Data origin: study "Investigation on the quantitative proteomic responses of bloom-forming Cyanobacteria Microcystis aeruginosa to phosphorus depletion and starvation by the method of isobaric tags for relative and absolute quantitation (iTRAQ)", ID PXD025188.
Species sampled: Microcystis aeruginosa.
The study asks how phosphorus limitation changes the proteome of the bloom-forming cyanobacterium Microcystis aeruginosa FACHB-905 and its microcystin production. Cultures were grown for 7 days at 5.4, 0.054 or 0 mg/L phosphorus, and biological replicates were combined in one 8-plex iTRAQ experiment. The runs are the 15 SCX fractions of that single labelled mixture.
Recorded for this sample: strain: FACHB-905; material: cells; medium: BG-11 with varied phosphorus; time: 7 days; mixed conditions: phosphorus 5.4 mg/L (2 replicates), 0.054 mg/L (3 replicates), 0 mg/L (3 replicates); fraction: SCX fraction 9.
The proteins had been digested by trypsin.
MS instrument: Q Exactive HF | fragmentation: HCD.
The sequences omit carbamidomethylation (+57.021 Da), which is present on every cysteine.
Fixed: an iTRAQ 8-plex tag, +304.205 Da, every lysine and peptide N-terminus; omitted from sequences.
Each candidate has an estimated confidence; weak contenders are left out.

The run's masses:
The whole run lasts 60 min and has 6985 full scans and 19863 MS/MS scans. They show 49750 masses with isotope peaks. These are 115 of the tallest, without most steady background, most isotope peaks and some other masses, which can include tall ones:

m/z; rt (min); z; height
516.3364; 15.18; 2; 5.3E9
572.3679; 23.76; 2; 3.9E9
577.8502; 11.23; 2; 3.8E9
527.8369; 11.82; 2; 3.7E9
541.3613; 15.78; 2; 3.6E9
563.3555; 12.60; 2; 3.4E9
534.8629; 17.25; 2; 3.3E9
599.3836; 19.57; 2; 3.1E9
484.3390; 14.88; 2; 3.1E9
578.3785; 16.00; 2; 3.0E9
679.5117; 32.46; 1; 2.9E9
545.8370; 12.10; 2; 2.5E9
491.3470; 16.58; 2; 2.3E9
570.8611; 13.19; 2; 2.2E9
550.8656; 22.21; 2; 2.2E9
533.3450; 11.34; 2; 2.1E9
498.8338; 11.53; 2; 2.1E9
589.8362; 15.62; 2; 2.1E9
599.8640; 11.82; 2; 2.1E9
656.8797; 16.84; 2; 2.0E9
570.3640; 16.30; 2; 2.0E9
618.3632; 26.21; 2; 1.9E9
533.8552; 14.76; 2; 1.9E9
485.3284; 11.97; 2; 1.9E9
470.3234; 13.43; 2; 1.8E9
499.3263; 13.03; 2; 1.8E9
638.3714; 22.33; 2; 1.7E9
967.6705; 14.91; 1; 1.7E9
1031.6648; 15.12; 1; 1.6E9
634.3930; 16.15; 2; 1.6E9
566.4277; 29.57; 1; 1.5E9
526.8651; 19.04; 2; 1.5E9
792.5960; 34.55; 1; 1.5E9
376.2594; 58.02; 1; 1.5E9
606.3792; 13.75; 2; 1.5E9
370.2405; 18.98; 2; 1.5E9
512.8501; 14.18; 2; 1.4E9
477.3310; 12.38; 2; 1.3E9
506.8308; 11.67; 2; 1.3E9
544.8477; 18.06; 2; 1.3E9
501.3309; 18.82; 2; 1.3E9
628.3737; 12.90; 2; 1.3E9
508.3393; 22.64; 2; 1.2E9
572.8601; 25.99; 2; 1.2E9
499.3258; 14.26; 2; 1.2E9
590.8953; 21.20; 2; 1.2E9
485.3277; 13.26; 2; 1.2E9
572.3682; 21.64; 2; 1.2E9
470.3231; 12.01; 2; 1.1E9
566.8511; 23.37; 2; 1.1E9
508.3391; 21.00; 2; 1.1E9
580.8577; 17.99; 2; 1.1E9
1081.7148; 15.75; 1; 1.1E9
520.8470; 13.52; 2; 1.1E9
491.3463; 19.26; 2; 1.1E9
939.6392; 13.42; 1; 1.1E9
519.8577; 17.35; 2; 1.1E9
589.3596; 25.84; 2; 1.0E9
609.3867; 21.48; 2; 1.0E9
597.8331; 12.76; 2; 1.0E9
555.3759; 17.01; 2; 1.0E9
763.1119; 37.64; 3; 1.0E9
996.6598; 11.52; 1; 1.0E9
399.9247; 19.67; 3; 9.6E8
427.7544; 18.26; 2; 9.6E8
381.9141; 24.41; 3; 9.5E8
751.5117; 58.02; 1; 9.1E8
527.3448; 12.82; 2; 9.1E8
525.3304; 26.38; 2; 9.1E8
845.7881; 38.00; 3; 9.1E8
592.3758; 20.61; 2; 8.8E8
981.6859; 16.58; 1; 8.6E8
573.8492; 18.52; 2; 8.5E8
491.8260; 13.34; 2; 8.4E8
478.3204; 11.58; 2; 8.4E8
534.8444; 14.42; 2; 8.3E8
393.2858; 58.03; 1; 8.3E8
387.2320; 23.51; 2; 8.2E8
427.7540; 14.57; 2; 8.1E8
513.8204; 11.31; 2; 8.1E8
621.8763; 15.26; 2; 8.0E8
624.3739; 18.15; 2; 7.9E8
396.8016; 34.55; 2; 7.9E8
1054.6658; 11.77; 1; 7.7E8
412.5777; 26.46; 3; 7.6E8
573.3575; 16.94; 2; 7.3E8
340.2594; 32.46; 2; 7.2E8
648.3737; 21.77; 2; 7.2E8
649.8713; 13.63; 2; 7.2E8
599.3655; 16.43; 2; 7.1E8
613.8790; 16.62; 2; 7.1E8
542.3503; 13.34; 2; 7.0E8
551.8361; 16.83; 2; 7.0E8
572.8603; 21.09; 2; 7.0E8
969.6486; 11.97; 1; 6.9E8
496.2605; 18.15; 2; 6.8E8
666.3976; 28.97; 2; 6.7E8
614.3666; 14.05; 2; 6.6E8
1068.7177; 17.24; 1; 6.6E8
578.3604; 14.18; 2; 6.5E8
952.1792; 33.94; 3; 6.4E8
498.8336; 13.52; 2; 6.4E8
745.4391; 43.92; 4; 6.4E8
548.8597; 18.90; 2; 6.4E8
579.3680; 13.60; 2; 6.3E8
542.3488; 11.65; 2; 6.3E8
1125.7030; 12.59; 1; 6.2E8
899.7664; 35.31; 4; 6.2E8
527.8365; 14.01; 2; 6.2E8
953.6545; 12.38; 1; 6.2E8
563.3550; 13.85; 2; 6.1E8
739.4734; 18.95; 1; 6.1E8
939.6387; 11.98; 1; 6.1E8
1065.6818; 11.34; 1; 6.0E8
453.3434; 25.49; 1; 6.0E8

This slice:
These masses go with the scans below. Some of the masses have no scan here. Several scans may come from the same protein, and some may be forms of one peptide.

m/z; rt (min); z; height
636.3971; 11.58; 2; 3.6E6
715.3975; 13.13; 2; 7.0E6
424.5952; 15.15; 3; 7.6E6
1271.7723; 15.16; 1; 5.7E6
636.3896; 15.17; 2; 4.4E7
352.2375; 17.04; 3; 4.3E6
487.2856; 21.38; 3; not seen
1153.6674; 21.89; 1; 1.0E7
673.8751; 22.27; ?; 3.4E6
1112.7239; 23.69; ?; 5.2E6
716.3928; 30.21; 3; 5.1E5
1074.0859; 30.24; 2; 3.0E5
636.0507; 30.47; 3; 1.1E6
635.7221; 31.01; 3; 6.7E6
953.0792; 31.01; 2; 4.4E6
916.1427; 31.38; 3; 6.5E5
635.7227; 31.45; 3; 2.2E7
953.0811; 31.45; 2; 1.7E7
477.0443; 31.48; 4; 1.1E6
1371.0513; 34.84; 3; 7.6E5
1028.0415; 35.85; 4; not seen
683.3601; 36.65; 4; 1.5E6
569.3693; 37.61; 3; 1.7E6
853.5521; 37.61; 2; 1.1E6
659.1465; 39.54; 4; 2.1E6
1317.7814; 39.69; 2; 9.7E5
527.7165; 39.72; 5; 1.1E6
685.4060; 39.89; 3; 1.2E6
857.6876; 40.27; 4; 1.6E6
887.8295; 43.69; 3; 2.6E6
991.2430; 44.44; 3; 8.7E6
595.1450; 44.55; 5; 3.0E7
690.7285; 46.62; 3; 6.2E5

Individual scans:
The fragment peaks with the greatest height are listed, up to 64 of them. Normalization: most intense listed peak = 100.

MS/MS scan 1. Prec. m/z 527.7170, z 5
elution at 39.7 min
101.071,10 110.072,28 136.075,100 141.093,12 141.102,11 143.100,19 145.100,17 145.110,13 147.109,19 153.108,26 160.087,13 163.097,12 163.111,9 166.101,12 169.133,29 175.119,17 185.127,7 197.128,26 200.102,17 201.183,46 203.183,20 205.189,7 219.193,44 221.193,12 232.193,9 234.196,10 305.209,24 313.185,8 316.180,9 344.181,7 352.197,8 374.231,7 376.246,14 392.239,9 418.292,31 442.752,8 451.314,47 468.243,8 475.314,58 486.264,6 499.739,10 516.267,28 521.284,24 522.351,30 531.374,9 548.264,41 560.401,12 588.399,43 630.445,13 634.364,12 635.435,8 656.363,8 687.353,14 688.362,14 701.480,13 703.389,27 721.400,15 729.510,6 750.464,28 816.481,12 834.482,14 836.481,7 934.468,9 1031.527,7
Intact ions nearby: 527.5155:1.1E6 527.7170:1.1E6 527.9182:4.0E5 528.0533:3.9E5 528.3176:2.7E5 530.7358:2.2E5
Identified fragments:
ion	m/z
Imm-H	110.072
Imm-Y	136.075
tag ion	305.209
b1	392.239
y1	451.314
b2	521.284
y2	522.351
b3	634.364
y3	635.435
b4-H2O	703.389
b4	721.400
b5	834.482
Ranked matches:
* SEISLYPVIPSHLASVIAK isolated at M+2	90%
Source protein: UDP-N-acetylglucosamine 1-carboxyvinyltransferase (murA, B0JL47)

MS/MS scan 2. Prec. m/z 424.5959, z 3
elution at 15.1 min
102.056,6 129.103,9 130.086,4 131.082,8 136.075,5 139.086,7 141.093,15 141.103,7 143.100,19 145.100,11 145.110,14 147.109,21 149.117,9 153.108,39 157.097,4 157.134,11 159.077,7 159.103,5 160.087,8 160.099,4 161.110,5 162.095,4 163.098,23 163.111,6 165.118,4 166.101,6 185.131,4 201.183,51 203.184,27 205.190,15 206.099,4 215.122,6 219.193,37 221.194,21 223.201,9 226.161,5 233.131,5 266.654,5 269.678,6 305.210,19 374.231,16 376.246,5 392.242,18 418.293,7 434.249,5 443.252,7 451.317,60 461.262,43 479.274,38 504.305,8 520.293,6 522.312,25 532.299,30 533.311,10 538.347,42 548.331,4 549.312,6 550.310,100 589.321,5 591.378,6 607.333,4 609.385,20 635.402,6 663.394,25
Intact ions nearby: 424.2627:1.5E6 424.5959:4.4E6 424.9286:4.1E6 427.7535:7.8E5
Identified fragments:
ion	m/z
int(SA-CO)	131.082
int(SA)	159.077
y1++	226.161
y2++	269.678
tag ion	305.210
b1	392.242
y1	451.317
b2-H2O	461.262
b2	479.274
a3	522.312
b3-H2O	532.299
y2	538.347
b3	550.310
y3-H2O	591.378
y3	609.385
a4	635.402
b4	663.394
Ranked matches:
* SSALASK	95%
Source protein: Carbamoyl phosphate synthase large chain (pyrA, B0JWX7)

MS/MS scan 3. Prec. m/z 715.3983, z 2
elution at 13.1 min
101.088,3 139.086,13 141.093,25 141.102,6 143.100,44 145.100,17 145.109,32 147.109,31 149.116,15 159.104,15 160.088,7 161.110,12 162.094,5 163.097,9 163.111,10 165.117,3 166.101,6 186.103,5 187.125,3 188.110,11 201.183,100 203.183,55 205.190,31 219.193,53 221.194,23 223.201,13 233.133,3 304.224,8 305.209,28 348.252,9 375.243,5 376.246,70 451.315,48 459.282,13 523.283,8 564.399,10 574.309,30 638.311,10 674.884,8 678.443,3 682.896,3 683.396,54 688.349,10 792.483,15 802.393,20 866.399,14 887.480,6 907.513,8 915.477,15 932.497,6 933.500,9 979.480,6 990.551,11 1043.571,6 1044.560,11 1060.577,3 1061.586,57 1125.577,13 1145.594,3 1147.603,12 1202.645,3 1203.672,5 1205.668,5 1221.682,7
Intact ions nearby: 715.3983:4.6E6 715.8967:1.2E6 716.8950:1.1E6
Identified fragments:
ion	m/z
tag ion	305.209
a1	348.252
b1	376.246
y1	451.315
b2-CH4SO	459.282
b2	523.283
y2	564.399
b3-CH4SO	574.309
b3	638.311
y3	678.443
p-CH4SO++	683.396
y4	792.483
b5-CH4SO	802.393
b5	866.399
y5	907.513
b6-CH4SO	915.477
b6	979.480
y6-CH4SO	990.551
Ranked matches:
* AM(ox)DNNLK	90%
Source protein: Glycosyl transferase (MAE_13030, B0JTT7)

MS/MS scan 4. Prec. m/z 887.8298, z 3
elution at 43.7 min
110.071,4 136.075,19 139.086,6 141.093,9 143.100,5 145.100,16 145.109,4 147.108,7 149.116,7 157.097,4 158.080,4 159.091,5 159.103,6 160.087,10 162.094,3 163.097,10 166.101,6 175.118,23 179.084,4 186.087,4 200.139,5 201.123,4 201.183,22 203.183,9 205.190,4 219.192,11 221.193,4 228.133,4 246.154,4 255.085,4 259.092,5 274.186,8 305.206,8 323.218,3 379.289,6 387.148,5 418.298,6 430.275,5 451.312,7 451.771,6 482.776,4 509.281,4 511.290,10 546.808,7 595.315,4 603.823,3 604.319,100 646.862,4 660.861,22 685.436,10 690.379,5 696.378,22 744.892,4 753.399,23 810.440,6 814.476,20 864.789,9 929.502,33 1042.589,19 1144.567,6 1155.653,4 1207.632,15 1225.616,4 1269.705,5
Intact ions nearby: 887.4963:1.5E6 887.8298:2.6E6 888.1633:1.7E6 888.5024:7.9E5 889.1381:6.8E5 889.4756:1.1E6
Identified fragments:
ion	m/z
y1	175.118
int(AN)	186.087
int(NL-CO)	200.139
int(NL)	228.133
y2	246.154
int(N(deam)EAA)	387.148
y4	430.275
b6++	482.776
b7++	511.290
b8++	546.808
b9-H2O++	595.315
b9++	604.319
b10++	660.861
y7	685.436
b11++	696.378
b12-NH3++	744.892
b12++	753.399
y8	814.476
y9	929.502
y10	1042.589
y11	1155.653
b9	1207.632
y12	1269.705
Ranked matches:
* RTPGFTGADLANLLN(deam)EAAILAAR isolated at M+1	90%
Source protein: a variant or close relative of ATP-dependent zinc metalloprotease FtsH (ftsH, B0JLZ6)

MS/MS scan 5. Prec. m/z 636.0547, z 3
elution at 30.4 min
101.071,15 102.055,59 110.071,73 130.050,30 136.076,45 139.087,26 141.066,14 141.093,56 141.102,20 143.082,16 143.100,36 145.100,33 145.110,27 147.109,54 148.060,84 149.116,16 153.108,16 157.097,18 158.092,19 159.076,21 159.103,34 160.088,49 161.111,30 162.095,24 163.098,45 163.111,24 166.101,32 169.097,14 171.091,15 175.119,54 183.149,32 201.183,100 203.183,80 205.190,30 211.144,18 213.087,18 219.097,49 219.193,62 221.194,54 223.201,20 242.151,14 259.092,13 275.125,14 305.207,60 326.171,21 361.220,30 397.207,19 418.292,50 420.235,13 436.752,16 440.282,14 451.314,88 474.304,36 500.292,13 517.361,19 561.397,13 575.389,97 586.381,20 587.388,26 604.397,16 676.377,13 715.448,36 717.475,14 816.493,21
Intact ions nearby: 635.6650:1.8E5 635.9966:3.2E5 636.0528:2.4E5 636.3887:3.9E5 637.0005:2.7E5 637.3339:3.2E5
Identified fragments:
ion	m/z
y1-H2O	130.050
y1	148.060
y2	219.097
tag ion	305.207
b1	418.292
b2	517.361
b5++	575.389
b3-H2O	586.381
b3	604.397
b4	717.475
Ranked matches:
* IVSIKPLN(deam)AAAAQ(deam)	60%
* IVSIKPLNAAAAQ(deam) isolated at M+1	35%
Source protein: Phycobilisome small rod linker polypeptide (cpcD, B0JT34)

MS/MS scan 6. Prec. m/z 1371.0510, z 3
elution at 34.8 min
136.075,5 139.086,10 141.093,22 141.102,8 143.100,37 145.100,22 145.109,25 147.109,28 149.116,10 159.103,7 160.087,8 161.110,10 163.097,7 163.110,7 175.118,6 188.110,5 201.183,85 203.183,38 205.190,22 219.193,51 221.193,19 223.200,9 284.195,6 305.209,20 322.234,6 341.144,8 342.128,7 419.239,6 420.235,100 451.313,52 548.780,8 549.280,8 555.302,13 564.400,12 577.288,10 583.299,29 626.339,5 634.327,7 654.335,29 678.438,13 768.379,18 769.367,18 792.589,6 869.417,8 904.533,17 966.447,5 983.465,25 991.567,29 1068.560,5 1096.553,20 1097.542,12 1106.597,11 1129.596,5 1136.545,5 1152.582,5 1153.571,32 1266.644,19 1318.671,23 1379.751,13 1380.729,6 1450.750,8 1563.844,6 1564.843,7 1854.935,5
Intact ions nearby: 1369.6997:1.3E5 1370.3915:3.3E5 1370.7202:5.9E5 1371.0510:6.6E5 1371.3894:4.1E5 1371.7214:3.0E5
Identified fragments:
ion	m/z
Imm-Y	136.075
int(LGI)	284.195
tag ion	305.209
int(PEN)	341.144
b1	420.235
y1	451.313
a2	555.302
y2	564.400
b2	583.299
a3	626.339
b3	654.335
y3	678.438
b4	768.379
b5	869.417
y5	904.533
b6-NH3	966.447
b6	983.465
y6	991.567
a7	1068.560
b7	1096.553
y7	1106.597
b8-NH3	1136.545
b8	1153.571
b9	1266.644
y9	1318.671
b10	1379.751
b11	1450.750
b12	1563.844
b12 M+1	1564.843
Ranked matches:
* DYANTNLGILAISSNDVEKYPDDSPENLK isolated at M+3	65%
* DYANTNLGILAISSN(deam)DVEKYPDDSPENLK isolated at M+2	35%
Source protein: Thioredoxin domain-containing protein (MAE_59730, B0JJ87)

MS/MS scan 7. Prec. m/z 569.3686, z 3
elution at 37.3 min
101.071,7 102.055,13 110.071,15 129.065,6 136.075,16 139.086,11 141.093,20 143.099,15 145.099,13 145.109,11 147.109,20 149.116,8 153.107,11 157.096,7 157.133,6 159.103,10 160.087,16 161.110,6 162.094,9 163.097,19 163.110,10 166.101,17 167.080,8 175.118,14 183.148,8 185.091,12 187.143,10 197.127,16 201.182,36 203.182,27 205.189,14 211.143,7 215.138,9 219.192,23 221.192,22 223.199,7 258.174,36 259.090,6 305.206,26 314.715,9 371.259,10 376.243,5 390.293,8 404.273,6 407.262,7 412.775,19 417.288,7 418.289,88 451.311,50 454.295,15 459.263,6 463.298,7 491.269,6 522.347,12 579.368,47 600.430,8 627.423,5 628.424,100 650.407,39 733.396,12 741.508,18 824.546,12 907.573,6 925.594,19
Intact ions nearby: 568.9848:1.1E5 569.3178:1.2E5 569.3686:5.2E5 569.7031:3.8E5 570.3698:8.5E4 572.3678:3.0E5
Identified fragments:
ion	m/z
tag ion	305.206
a1	390.293
b1	418.289
y1	451.311
y2	522.347
y3	579.368
a3	600.430
b3	628.424
y4	650.407
b4	741.508
b5-H2O	824.546
b6-H2O	925.594
Ranked matches:
* LPIITTIAGAK	99%
Source protein: Carbamoyl phosphate synthase large chain (pyrA, B0JWX7)

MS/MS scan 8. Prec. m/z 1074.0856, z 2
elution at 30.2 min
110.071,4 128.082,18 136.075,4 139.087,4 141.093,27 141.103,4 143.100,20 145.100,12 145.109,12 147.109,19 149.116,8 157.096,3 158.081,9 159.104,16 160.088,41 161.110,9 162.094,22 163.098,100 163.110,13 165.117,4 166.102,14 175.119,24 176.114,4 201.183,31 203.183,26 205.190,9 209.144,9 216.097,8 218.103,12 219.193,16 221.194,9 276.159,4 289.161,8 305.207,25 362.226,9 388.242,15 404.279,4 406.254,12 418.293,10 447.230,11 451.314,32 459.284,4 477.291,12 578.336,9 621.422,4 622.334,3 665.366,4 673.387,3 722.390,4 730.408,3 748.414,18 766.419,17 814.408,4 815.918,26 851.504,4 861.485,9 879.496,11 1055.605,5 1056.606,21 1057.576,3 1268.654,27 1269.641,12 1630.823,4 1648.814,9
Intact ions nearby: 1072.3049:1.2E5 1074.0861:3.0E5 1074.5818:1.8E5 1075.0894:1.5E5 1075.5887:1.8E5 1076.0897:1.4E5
Identified fragments:
ion	m/z
tag ion	305.207
b1	406.254
y1	451.314
b2-H2O	459.284
b2	477.291
b3	578.336
y3	621.422
b4	665.366
b5-H2O	748.414
b5	766.419
a6	851.504
b6-H2O	861.485
b6	879.496
y8	1268.654
Ranked matches:
* TATSTIPDFCQGIK	99%
Source protein: Transketolase, central region (MAE_41400, B0JR93)

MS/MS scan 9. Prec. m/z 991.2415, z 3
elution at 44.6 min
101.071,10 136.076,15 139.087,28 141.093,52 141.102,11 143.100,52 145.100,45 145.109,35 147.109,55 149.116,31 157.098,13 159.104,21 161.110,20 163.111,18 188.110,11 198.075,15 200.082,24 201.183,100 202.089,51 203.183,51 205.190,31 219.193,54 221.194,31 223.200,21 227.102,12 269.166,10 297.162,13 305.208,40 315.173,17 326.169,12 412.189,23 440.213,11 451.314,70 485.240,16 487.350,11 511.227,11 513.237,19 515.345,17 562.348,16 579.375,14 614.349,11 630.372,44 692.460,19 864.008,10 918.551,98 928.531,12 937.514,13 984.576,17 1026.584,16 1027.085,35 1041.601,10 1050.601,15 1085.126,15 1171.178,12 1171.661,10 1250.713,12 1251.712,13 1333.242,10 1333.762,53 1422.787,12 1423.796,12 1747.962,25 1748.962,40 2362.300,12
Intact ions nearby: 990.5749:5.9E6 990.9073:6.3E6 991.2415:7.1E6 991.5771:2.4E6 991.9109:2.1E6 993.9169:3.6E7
Identified fragments:
ion	m/z
Imm-Q	101.071
int(PVQ(deam))	326.169
y1	451.314
a2	487.350
b2	515.345
y2-NH3	562.348
y2	579.375
b3	630.372
y3	692.460
y12++	864.008
y5	918.551
y13++	928.531
b7-H2O	984.576
b16++	1027.085
y15++	1041.601
y16++	1085.126
y18++	1171.178
b20-H2O++	1251.712
Ranked matches:
* PLDTASILEVLRPVQ(deam)DPELQK isolated at M+1	45%
* PLDTASILEVLRPVQDPELQK isolated at M+2	45%
Source protein: Iron-sulfur cluster carrier protein (MAE_24150, B0JH85)

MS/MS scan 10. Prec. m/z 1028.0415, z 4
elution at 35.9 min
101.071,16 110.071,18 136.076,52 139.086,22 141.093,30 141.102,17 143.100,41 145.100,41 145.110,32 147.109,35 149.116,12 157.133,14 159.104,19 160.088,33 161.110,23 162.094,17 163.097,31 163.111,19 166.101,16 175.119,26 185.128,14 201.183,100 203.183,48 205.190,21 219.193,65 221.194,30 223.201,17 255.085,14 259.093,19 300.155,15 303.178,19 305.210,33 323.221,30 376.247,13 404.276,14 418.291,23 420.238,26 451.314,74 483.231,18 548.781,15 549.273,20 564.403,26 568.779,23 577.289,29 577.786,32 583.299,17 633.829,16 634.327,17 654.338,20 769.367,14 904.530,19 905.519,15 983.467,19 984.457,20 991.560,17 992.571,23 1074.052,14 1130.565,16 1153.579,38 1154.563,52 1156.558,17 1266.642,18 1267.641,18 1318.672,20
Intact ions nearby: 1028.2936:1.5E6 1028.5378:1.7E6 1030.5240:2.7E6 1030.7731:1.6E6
Identified fragments:
ion	m/z
Imm-Y	136.076
tag ion	305.210
b1	420.238
y1	451.314
y2	564.403
b2	583.299
b3	654.338
y5	904.530
b6	983.467
y6	991.560
y6 M+1	992.571
b8	1153.579
b9	1266.642
b9 M+1	1267.641
y9	1318.672
Ranked matches:
* DYANTNLGILAISSNDVEKYPDDSPENLK isolated at M+1	40%
* DYAN(deam)TNLGILAISSNDVEKYPDDSPENLK	40%
* DYANTNLGILAISSN(deam)DVEKYPDDSPENLK	5%
Source protein: Thioredoxin domain-containing protein (MAE_59730, B0JJ87)

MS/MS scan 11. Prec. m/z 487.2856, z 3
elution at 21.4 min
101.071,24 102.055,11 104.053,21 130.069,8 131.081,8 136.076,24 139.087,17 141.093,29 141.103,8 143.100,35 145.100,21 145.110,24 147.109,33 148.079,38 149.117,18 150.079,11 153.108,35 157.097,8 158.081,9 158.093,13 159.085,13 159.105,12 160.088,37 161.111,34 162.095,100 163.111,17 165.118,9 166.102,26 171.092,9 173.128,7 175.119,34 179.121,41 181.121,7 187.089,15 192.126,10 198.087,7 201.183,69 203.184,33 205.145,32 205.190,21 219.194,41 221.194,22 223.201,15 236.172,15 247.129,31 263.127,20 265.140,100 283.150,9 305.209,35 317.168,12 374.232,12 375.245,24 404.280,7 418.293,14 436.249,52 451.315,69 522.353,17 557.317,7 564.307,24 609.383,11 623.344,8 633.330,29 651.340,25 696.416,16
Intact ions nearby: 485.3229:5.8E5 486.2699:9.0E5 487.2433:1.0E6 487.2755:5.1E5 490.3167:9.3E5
Identified fragments:
ion	m/z
Imm-Q	101.071
Imm-M	104.053
tag ion	305.209
b1	436.249
y1	451.315
y2	522.353
b2	564.307
y3	609.383
a3	623.344
b3-H2O	633.330
b3	651.340
y4	696.416
Ranked matches:
* MQSLSSAK	99%
Source protein: Phycobilisome small rod linker polypeptide (cpcD, B0JT34)

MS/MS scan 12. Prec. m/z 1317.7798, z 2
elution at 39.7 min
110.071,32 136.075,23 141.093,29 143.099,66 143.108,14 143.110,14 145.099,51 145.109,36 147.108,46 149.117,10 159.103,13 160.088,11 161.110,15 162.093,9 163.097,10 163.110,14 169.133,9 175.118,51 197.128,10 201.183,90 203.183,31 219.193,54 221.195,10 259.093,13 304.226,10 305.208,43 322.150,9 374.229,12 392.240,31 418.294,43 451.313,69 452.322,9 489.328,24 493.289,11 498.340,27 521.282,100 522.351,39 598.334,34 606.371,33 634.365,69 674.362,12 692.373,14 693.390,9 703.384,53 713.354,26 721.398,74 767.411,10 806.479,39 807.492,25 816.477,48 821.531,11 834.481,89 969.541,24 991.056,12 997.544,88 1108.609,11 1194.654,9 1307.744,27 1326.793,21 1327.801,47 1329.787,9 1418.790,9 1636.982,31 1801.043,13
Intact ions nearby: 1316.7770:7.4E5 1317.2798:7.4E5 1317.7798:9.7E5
Identified fragments:
ion	m/z
Imm-H	110.071
Imm-Y	136.075
int(PV-CO)	169.133
int(PV)	197.128
tag ion	305.208
int(PSH)	322.150
b1	392.240
y1	451.313
a2	493.289
b2	521.282
y2	522.351
a3	606.371
b3	634.365
b4-H2O	703.384
b4	721.398
b5-H2O	816.477
y5	821.531
b5	834.481
a6	969.541
b6	997.544
y10	1326.793
y10 M+1	1327.801
Ranked matches:
* SEISLYPVIPSHLASVIAK isolated at M+2	99%
Source protein: UDP-N-acetylglucosamine 1-carboxyvinyltransferase (murA, B0JL47)

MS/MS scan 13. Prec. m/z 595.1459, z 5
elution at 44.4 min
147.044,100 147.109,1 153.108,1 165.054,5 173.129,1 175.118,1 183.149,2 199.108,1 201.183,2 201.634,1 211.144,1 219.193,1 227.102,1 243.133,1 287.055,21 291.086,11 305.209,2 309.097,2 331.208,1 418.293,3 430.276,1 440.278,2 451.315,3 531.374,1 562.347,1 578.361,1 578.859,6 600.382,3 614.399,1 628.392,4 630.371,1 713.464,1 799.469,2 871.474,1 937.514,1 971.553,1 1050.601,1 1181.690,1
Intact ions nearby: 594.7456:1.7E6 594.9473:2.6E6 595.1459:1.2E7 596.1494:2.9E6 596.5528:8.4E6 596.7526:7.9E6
Identified fragments:
ion	m/z
y1	451.315
y2-NH3	562.347
b3	630.371
b6-H2O	871.474
Ranked matches:
* PLDTASILEVLRPVQDPELQK isolated at M+2	40%
* PLDTASILEVLRPVQ(deam)DPELQK isolated at M+1	10%
* PLDTASILEVLRPVQDPELQ(deam)K isolated at M+1	5%
Source protein: Iron-sulfur cluster carrier protein (MAE_24150, B0JH85), if the peptide is right

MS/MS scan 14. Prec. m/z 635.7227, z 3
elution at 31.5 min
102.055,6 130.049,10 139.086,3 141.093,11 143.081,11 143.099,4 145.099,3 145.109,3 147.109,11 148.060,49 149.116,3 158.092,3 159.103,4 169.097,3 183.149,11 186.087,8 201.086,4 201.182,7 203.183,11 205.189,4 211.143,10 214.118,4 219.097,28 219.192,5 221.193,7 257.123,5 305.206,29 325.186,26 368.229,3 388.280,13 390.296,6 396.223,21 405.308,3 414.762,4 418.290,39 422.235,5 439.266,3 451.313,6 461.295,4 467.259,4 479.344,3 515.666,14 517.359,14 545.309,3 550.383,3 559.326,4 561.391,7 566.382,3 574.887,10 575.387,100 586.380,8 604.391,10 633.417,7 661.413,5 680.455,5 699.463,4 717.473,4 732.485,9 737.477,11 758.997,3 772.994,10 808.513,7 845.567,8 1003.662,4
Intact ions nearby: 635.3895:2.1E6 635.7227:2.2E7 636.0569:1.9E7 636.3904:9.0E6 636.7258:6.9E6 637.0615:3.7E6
Identified fragments:
ion	m/z
y1-H2O	130.049
int(AA)	143.081
y1	148.060
int(NA-CO)	158.092
int(PL-CO)	183.149
int(NA)	186.087
y2-H2O	201.086
int(PL)	211.143
int(AAA)	214.118
y2	219.097
int(NAA)	257.123
int(PLN)	325.186
a1	390.296
int(PLNA)	396.223
b1	418.290
int(PLNAA)	467.259
b2	517.359
b5-H2O++	566.382
b5++	575.387
b3-H2O	586.380
b3	604.391
int(SIK)	633.417
b7++	680.455
b4-H2O	699.463
b4	717.473
int(VSIK)	732.485
b8++	737.477
b9++	772.994
b10++	808.513
Ranked matches:
* IVSIKPLNAAAAQ(deam)	99%
Source protein: Phycobilisome small rod linker polypeptide (cpcD, B0JT34)

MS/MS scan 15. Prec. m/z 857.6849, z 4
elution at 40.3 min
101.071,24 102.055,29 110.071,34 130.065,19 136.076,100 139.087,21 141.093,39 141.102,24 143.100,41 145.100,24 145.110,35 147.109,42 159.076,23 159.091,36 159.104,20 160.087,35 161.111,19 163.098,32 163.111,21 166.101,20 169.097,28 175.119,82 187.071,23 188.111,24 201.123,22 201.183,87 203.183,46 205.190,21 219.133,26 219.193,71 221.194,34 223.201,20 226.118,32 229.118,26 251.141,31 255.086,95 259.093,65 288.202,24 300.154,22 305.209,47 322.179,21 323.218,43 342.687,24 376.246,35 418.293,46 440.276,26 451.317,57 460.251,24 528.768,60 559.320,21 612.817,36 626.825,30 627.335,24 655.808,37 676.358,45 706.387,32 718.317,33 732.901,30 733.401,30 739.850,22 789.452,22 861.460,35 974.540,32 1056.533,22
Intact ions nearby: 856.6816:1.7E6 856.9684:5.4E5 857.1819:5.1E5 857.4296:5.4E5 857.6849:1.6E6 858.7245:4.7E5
Identified fragments:
ion	m/z
Imm-E	102.055
Imm-Y	136.076
y1	175.119
tag ion	305.209
b3++	323.218
b1	376.246
b8++	626.825
b9++	676.358
y6	718.317
b10++	732.901
b10++ M+1	733.401
b11++	789.452
Ranked matches:
* ALREEGYEVILVNSNPASIMTDPEMADR isolated at M+3	75%
* ALREEGYEVILVN(deam)SNPASIMTDPEMADR isolated at M+2	5%
* ALREEGYEVILVNSN(deam)PASIMTDPEMADR isolated at M+2	5%
Source protein: Carbamoyl phosphate synthase large chain (pyrA, B0JWX7)

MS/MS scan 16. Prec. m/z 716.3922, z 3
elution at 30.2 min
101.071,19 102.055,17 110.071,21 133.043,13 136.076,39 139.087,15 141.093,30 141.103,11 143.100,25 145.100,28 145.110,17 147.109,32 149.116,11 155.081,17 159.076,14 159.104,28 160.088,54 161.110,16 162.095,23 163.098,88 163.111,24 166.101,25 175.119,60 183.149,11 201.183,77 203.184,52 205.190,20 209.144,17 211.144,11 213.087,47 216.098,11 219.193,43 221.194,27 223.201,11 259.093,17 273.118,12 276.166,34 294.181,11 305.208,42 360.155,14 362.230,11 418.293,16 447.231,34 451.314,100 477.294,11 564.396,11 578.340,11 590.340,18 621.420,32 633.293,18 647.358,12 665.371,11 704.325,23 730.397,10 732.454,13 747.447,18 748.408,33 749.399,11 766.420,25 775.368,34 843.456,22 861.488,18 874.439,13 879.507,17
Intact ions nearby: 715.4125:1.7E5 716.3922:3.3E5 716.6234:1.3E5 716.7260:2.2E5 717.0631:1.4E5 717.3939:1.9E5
Same neutral mass as scan 8, in a different charge state and at about the same time. Recurring here: that scan's b2, b3, b4, b5, b6, y1 and y3.
Identified fragments:
ion	m/z
Imm-Q	101.071
Imm-C(cam)	133.043
tag ion	305.208
y1	451.314
b2	477.294
y2	564.396
b3	578.340
y3	621.420
b4-H2O	647.358
b4	665.371
y4-NH3	732.454
b5-H2O	748.408
b5	766.420
b6-H2O	861.488
b6	879.507
Ranked matches:
* TATSTIPDFCQGIK	99%
Source protein: Transketolase, central region (MAE_41400, B0JR93)

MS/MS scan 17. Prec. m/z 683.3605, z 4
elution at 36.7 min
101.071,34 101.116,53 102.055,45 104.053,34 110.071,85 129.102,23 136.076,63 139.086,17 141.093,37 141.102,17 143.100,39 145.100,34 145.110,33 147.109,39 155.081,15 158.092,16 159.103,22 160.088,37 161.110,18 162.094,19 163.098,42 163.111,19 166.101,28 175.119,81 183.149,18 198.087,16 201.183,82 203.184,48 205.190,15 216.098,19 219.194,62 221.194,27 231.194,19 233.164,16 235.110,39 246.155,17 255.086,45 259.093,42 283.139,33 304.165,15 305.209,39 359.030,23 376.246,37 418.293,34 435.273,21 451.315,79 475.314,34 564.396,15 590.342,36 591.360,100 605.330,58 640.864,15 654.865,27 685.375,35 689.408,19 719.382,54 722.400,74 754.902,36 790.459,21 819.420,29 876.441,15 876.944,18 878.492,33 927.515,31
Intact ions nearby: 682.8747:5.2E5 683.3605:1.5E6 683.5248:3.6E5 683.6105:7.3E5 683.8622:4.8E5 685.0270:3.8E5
Identified fragments:
ion	m/z
Imm-Q	101.071
Imm-E	102.055
Imm-M	104.053
Imm-H	110.071
y1-NH3	158.092
y1	175.119
int(PGQ)	283.139
int(GVF)	304.165
tag ion	305.209
b1	376.246
y3	435.273
b2	475.314
b3	590.342
y5	591.360
b9++	605.330
b10++	654.865
b4	689.408
b11++	719.382
y6	722.400
b12++	754.902
b5	790.459
b13++	819.420
b14++	876.441
b14++ M+1	876.944
y8	878.492
b6	927.515
Ranked matches:
* AVDVTHPGQVEAENTGVMGVFLR	99%
Source protein: Probable phosphoketolase (MAE_34870, B0JMM4)

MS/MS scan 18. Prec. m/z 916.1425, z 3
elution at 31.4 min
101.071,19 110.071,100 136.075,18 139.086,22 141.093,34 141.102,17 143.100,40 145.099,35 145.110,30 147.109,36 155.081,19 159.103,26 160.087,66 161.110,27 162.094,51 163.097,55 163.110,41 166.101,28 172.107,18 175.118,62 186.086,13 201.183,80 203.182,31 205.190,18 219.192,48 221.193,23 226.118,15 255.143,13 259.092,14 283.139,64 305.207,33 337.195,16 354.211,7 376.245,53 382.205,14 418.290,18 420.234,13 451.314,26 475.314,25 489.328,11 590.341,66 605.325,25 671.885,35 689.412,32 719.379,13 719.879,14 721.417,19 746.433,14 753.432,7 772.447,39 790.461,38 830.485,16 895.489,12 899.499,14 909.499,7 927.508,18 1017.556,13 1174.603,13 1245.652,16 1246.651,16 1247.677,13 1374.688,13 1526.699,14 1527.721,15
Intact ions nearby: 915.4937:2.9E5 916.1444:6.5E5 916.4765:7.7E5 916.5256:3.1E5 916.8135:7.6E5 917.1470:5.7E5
Against scan 17, the neutral mass is about 15.99 Da heavier. Recurring here: that scan's b2, b3, b4, b5, b6, b9++, b11++ and y1.
Identified fragments:
ion	m/z
Imm-Q	101.071
Imm-H	110.071
y1	175.118
int(PGQ)	283.139
tag ion	305.207
b1	376.245
int(PGQV)	382.205
b2	475.314
b3	590.341
b9++	605.325
b4	689.412
b11++	719.379
b11++ M+1	719.879
b5-H2O	772.447
b5	790.461
y8-CH4SO	830.485
b6-H2O	909.499
b6	927.508
y12-CH4SO	1245.652
y12-CH4SO M+1	1246.651
y13-CH4SO	1374.688
Ranked matches:
* AVDVTHPGQVEAENTGVM(ox)GVFLR	90%
Source protein: Probable phosphoketolase (MAE_34870, B0JMM4)

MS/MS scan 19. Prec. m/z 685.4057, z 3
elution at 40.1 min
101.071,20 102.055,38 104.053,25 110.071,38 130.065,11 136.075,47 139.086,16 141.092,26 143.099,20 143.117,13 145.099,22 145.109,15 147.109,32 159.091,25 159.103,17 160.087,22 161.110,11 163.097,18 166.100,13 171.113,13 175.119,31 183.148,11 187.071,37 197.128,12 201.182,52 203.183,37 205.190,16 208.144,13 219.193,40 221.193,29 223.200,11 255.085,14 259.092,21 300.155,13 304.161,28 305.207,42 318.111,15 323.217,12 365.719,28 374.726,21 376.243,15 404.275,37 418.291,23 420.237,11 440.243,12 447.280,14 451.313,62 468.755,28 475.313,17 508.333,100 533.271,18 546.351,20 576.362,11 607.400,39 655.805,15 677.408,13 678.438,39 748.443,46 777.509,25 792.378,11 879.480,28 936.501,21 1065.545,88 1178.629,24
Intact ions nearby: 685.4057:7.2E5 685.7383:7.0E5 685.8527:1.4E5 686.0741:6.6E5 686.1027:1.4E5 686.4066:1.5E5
Identified fragments:
ion	m/z
Imm-E	102.055
Imm-M	104.053
int(GEL)	300.155
tag ion	305.207
b1	404.275
y1	451.313
b2	475.313
y2	508.333
b3	576.362
y3	607.400
b4	677.408
y4	678.438
b5	748.443
y5	777.509
b6	879.480
b7	936.501
b8	1065.545
b9	1178.629
Ranked matches:
* VATTAMGELVVAVGK	99%
Source protein: Transketolase, central region (MAE_41400, B0JR93)

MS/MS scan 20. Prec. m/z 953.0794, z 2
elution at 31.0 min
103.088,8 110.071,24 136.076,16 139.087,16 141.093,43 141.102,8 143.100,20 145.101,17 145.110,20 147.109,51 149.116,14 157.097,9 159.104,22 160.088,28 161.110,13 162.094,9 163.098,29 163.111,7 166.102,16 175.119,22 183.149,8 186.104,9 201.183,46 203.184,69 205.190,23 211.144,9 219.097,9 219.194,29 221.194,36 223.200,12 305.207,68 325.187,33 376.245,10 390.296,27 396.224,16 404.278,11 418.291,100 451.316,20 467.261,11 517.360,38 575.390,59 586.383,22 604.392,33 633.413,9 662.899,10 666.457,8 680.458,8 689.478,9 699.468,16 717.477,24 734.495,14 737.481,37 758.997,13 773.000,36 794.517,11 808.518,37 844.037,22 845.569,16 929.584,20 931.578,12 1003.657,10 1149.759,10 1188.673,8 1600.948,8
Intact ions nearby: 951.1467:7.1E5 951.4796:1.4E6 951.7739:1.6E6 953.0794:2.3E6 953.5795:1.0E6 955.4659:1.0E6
Same neutral mass as scan 14, at another charge and at about the same time. Recurring here: that scan's b2, b3, b4, b7++, b8++, b9++, b10++ and y2.
Identified fragments:
ion	m/z
y2	219.097
int(PLN)	325.187
a1	390.296
int(PLNA)	396.224
b1	418.291
int(PLNAA)	467.261
b2	517.360
b3-H2O	586.383
b3	604.392
b7++	680.458
a4	689.478
b4-H2O	699.468
b4	717.477
b8++	737.481
b9++	773.000
b10++	808.518
b11++	844.037
b5	1149.759
y9	1188.673
Ranked matches:
* IVSIKPLNAAAAQ(deam)	99%
Source protein: Phycobilisome small rod linker polypeptide (cpcD, B0JT34)

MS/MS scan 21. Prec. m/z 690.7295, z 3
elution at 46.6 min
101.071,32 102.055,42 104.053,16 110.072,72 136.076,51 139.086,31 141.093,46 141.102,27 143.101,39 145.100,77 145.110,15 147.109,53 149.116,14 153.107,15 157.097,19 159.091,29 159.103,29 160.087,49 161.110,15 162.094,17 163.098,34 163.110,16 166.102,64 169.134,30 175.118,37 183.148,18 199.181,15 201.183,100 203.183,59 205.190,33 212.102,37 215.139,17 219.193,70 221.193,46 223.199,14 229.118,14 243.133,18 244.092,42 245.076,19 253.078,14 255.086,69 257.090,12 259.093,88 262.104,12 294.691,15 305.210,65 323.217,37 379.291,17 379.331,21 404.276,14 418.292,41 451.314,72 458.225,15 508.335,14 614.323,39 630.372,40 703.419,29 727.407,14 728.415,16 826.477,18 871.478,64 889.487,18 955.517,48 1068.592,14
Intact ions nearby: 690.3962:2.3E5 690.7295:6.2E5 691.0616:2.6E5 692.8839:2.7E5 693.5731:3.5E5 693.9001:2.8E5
Identified fragments:
ion	m/z
Imm-Q	101.071
Imm-E	102.055
y2-H2O	244.092
y2-NH3	245.076
y2	262.104
tag ion	305.210
y4	458.225
y5	614.323
b3	630.372
y6	727.407
y7	826.477
b6-H2O	871.478
b6	889.487
y8	955.517
y9	1068.592
Ranked matches:
* PLDTASILEVLRPVQD	99%
Source protein: Iron-sulfur cluster carrier protein (MAE_24150, B0JH85)

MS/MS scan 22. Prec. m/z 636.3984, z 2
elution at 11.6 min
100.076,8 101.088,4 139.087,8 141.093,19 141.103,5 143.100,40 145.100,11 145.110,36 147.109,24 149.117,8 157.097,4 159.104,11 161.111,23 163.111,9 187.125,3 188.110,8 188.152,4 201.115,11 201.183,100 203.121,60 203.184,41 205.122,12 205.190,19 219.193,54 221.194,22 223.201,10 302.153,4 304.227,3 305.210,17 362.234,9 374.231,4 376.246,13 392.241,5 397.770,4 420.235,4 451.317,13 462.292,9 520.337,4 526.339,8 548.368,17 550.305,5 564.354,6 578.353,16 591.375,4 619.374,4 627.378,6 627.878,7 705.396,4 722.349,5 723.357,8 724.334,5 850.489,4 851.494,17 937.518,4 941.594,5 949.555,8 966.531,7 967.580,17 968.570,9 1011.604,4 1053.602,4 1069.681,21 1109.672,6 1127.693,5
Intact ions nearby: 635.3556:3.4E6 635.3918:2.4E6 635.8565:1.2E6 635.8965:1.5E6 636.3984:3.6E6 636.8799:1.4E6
Same neutral mass as scan 2, in a different charge state, but 4 min earlier. Shared peaks include that scan's b1, b3 and y1.
Identified fragments:
ion	m/z
b1	392.241
y1	451.317
y2-H2O	520.337
b3	550.305
y3-H2O	591.375
p-H2O++	627.378
p-NH3++	627.878
Ranked matches:
* SSALASK	80%
Source protein: Carbamoyl phosphate synthase large chain (pyrA, B0JWX7), if the peptide is right

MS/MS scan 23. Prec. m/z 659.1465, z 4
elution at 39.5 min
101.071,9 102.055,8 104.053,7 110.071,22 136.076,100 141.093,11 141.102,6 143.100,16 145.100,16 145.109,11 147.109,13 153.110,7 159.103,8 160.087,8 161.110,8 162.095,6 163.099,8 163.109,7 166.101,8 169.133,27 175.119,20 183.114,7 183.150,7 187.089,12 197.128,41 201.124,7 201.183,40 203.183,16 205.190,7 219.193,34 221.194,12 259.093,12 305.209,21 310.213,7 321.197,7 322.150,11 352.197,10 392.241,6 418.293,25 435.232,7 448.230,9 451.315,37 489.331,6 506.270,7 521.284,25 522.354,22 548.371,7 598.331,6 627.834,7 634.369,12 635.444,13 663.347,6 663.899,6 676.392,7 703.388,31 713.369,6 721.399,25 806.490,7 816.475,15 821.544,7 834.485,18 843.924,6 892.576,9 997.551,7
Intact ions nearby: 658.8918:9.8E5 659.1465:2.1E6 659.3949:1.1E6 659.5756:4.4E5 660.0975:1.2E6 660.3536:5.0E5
Identified fragments:
ion	m/z
Imm-E	102.055
Imm-H	110.071
Imm-Y	136.076
tag ion	305.209
int(PVI)	310.213
int(PSH)	322.150
b1	392.241
int(IPSH)	435.232
y1	451.315
int(PSHLA)	506.270
b2	521.284
y2	522.354
b3	634.369
y3	635.444
y10++	663.899
b4-H2O	703.388
b4	721.399
a5	806.490
b5-H2O	816.475
y5	821.544
b5	834.485
y6	892.576
b6	997.551
Ranked matches:
* SEISLYPVIPSHLASVIAK isolated at M+1	99%
Source protein: UDP-N-acetylglucosamine 1-carboxyvinyltransferase (murA, B0JL47)

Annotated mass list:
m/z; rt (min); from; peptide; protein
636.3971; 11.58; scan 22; SSALASK (uncertain); pyrA, if the peptide is right
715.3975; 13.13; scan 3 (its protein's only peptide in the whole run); AM(ox)DNNLK; Glycosyl transferase (B0JTT7) (rests on one peptide)
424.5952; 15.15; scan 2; SSALASK; pyrA
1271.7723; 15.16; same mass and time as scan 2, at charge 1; SSALASK; pyrA
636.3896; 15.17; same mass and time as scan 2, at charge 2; SSALASK; pyrA
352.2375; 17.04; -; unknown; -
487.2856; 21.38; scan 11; MQSLSSAK; cpcD
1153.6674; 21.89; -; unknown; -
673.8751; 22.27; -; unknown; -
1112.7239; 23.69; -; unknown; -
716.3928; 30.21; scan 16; TATSTIPDFCQGIK; Transketolase, central region (B0JR93)
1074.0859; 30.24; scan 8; TATSTIPDFCQGIK; Transketolase, central region (B0JR93)
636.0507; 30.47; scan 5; IVSIKPLN(deam)AAAAQ(deam) (uncertain); cpcD
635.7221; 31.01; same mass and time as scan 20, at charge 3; IVSIKPLNAAAAQ(deam); cpcD
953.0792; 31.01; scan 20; IVSIKPLNAAAAQ(deam); cpcD
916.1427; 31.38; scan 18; AVDVTHPGQVEAENTGVM(ox)GVFLR; Probable phosphoketolase (B0JMM4)
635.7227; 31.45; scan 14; IVSIKPLNAAAAQ(deam); cpcD
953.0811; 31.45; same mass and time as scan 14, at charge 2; IVSIKPLNAAAAQ(deam); cpcD
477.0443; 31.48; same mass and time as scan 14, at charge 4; IVSIKPLNAAAAQ(deam); cpcD
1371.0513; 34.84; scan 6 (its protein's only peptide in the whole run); DYANTNLGILAISSNDVEKYPDDSPENLK isolated at M+3 (uncertain); Thioredoxin domain-containing protein (B0JJ87) (rests on one peptide)
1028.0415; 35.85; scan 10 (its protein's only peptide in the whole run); DYANTNLGILAISSNDVEKYPDDSPENLK isolated at M+1 (uncertain); Thioredoxin domain-containing protein (B0JJ87) (rests on one peptide)
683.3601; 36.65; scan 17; AVDVTHPGQVEAENTGVMGVFLR; Probable phosphoketolase (B0JMM4)
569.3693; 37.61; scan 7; LPIITTIAGAK; pyrA
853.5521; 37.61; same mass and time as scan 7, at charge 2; LPIITTIAGAK; pyrA
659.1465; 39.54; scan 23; SEISLYPVIPSHLASVIAK isolated at M+1; murA
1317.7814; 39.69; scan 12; SEISLYPVIPSHLASVIAK isolated at M+2; murA
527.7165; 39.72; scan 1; SEISLYPVIPSHLASVIAK isolated at M+2; murA
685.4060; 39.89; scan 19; VATTAMGELVVAVGK; Transketolase, central region (B0JR93)
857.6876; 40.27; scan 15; ALREEGYEVILVNSNPASIMTDPEMADR isolated at M+3 (uncertain); pyrA
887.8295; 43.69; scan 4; RTPGFTGADLANLLN(deam)EAAILAAR isolated at M+1; a variant or close relative of ftsH
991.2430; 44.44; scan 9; PLDTASILEVLRPVQ(deam)DPELQK isolated at M+1 (uncertain); Iron-sulfur cluster carrier protein (B0JH85)
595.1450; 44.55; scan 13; PLDTASILEVLRPVQDPELQK isolated at M+2 (only a guess); Iron-sulfur cluster carrier protein (B0JH85), if the peptide is right
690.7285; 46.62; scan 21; PLDTASILEVLRPVQD; Iron-sulfur cluster carrier protein (B0JH85)

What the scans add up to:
- Scans 2, 7 and 15: 3 peptides of Carbamoyl phosphate synthase large chain (pyrA, B0JWX7). These scans cover residues 36-63, 308-314 and 1047-1057 of its 1081 residues. Scan 22 may belong here too.
- Scans 5, 11, 14 and 20: 2 peptides of Phycobilisome small rod linker polypeptide (cpcD, B0JT34). These scans cover residues 1-8 and 62-74 of its 74 residues.
- Scans 8, 16 and 19: 2 peptides of Transketolase, central region (MAE_41400, B0JR93). These scans cover residues 2-15 and 388-402 of its 732 residues.
- Scans 9 and 21: 2 peptides of Iron-sulfur cluster carrier protein (MAE_24150, B0JH85). These scans cover residues 2-22 of its 353 residues. Scan 13 may belong here too.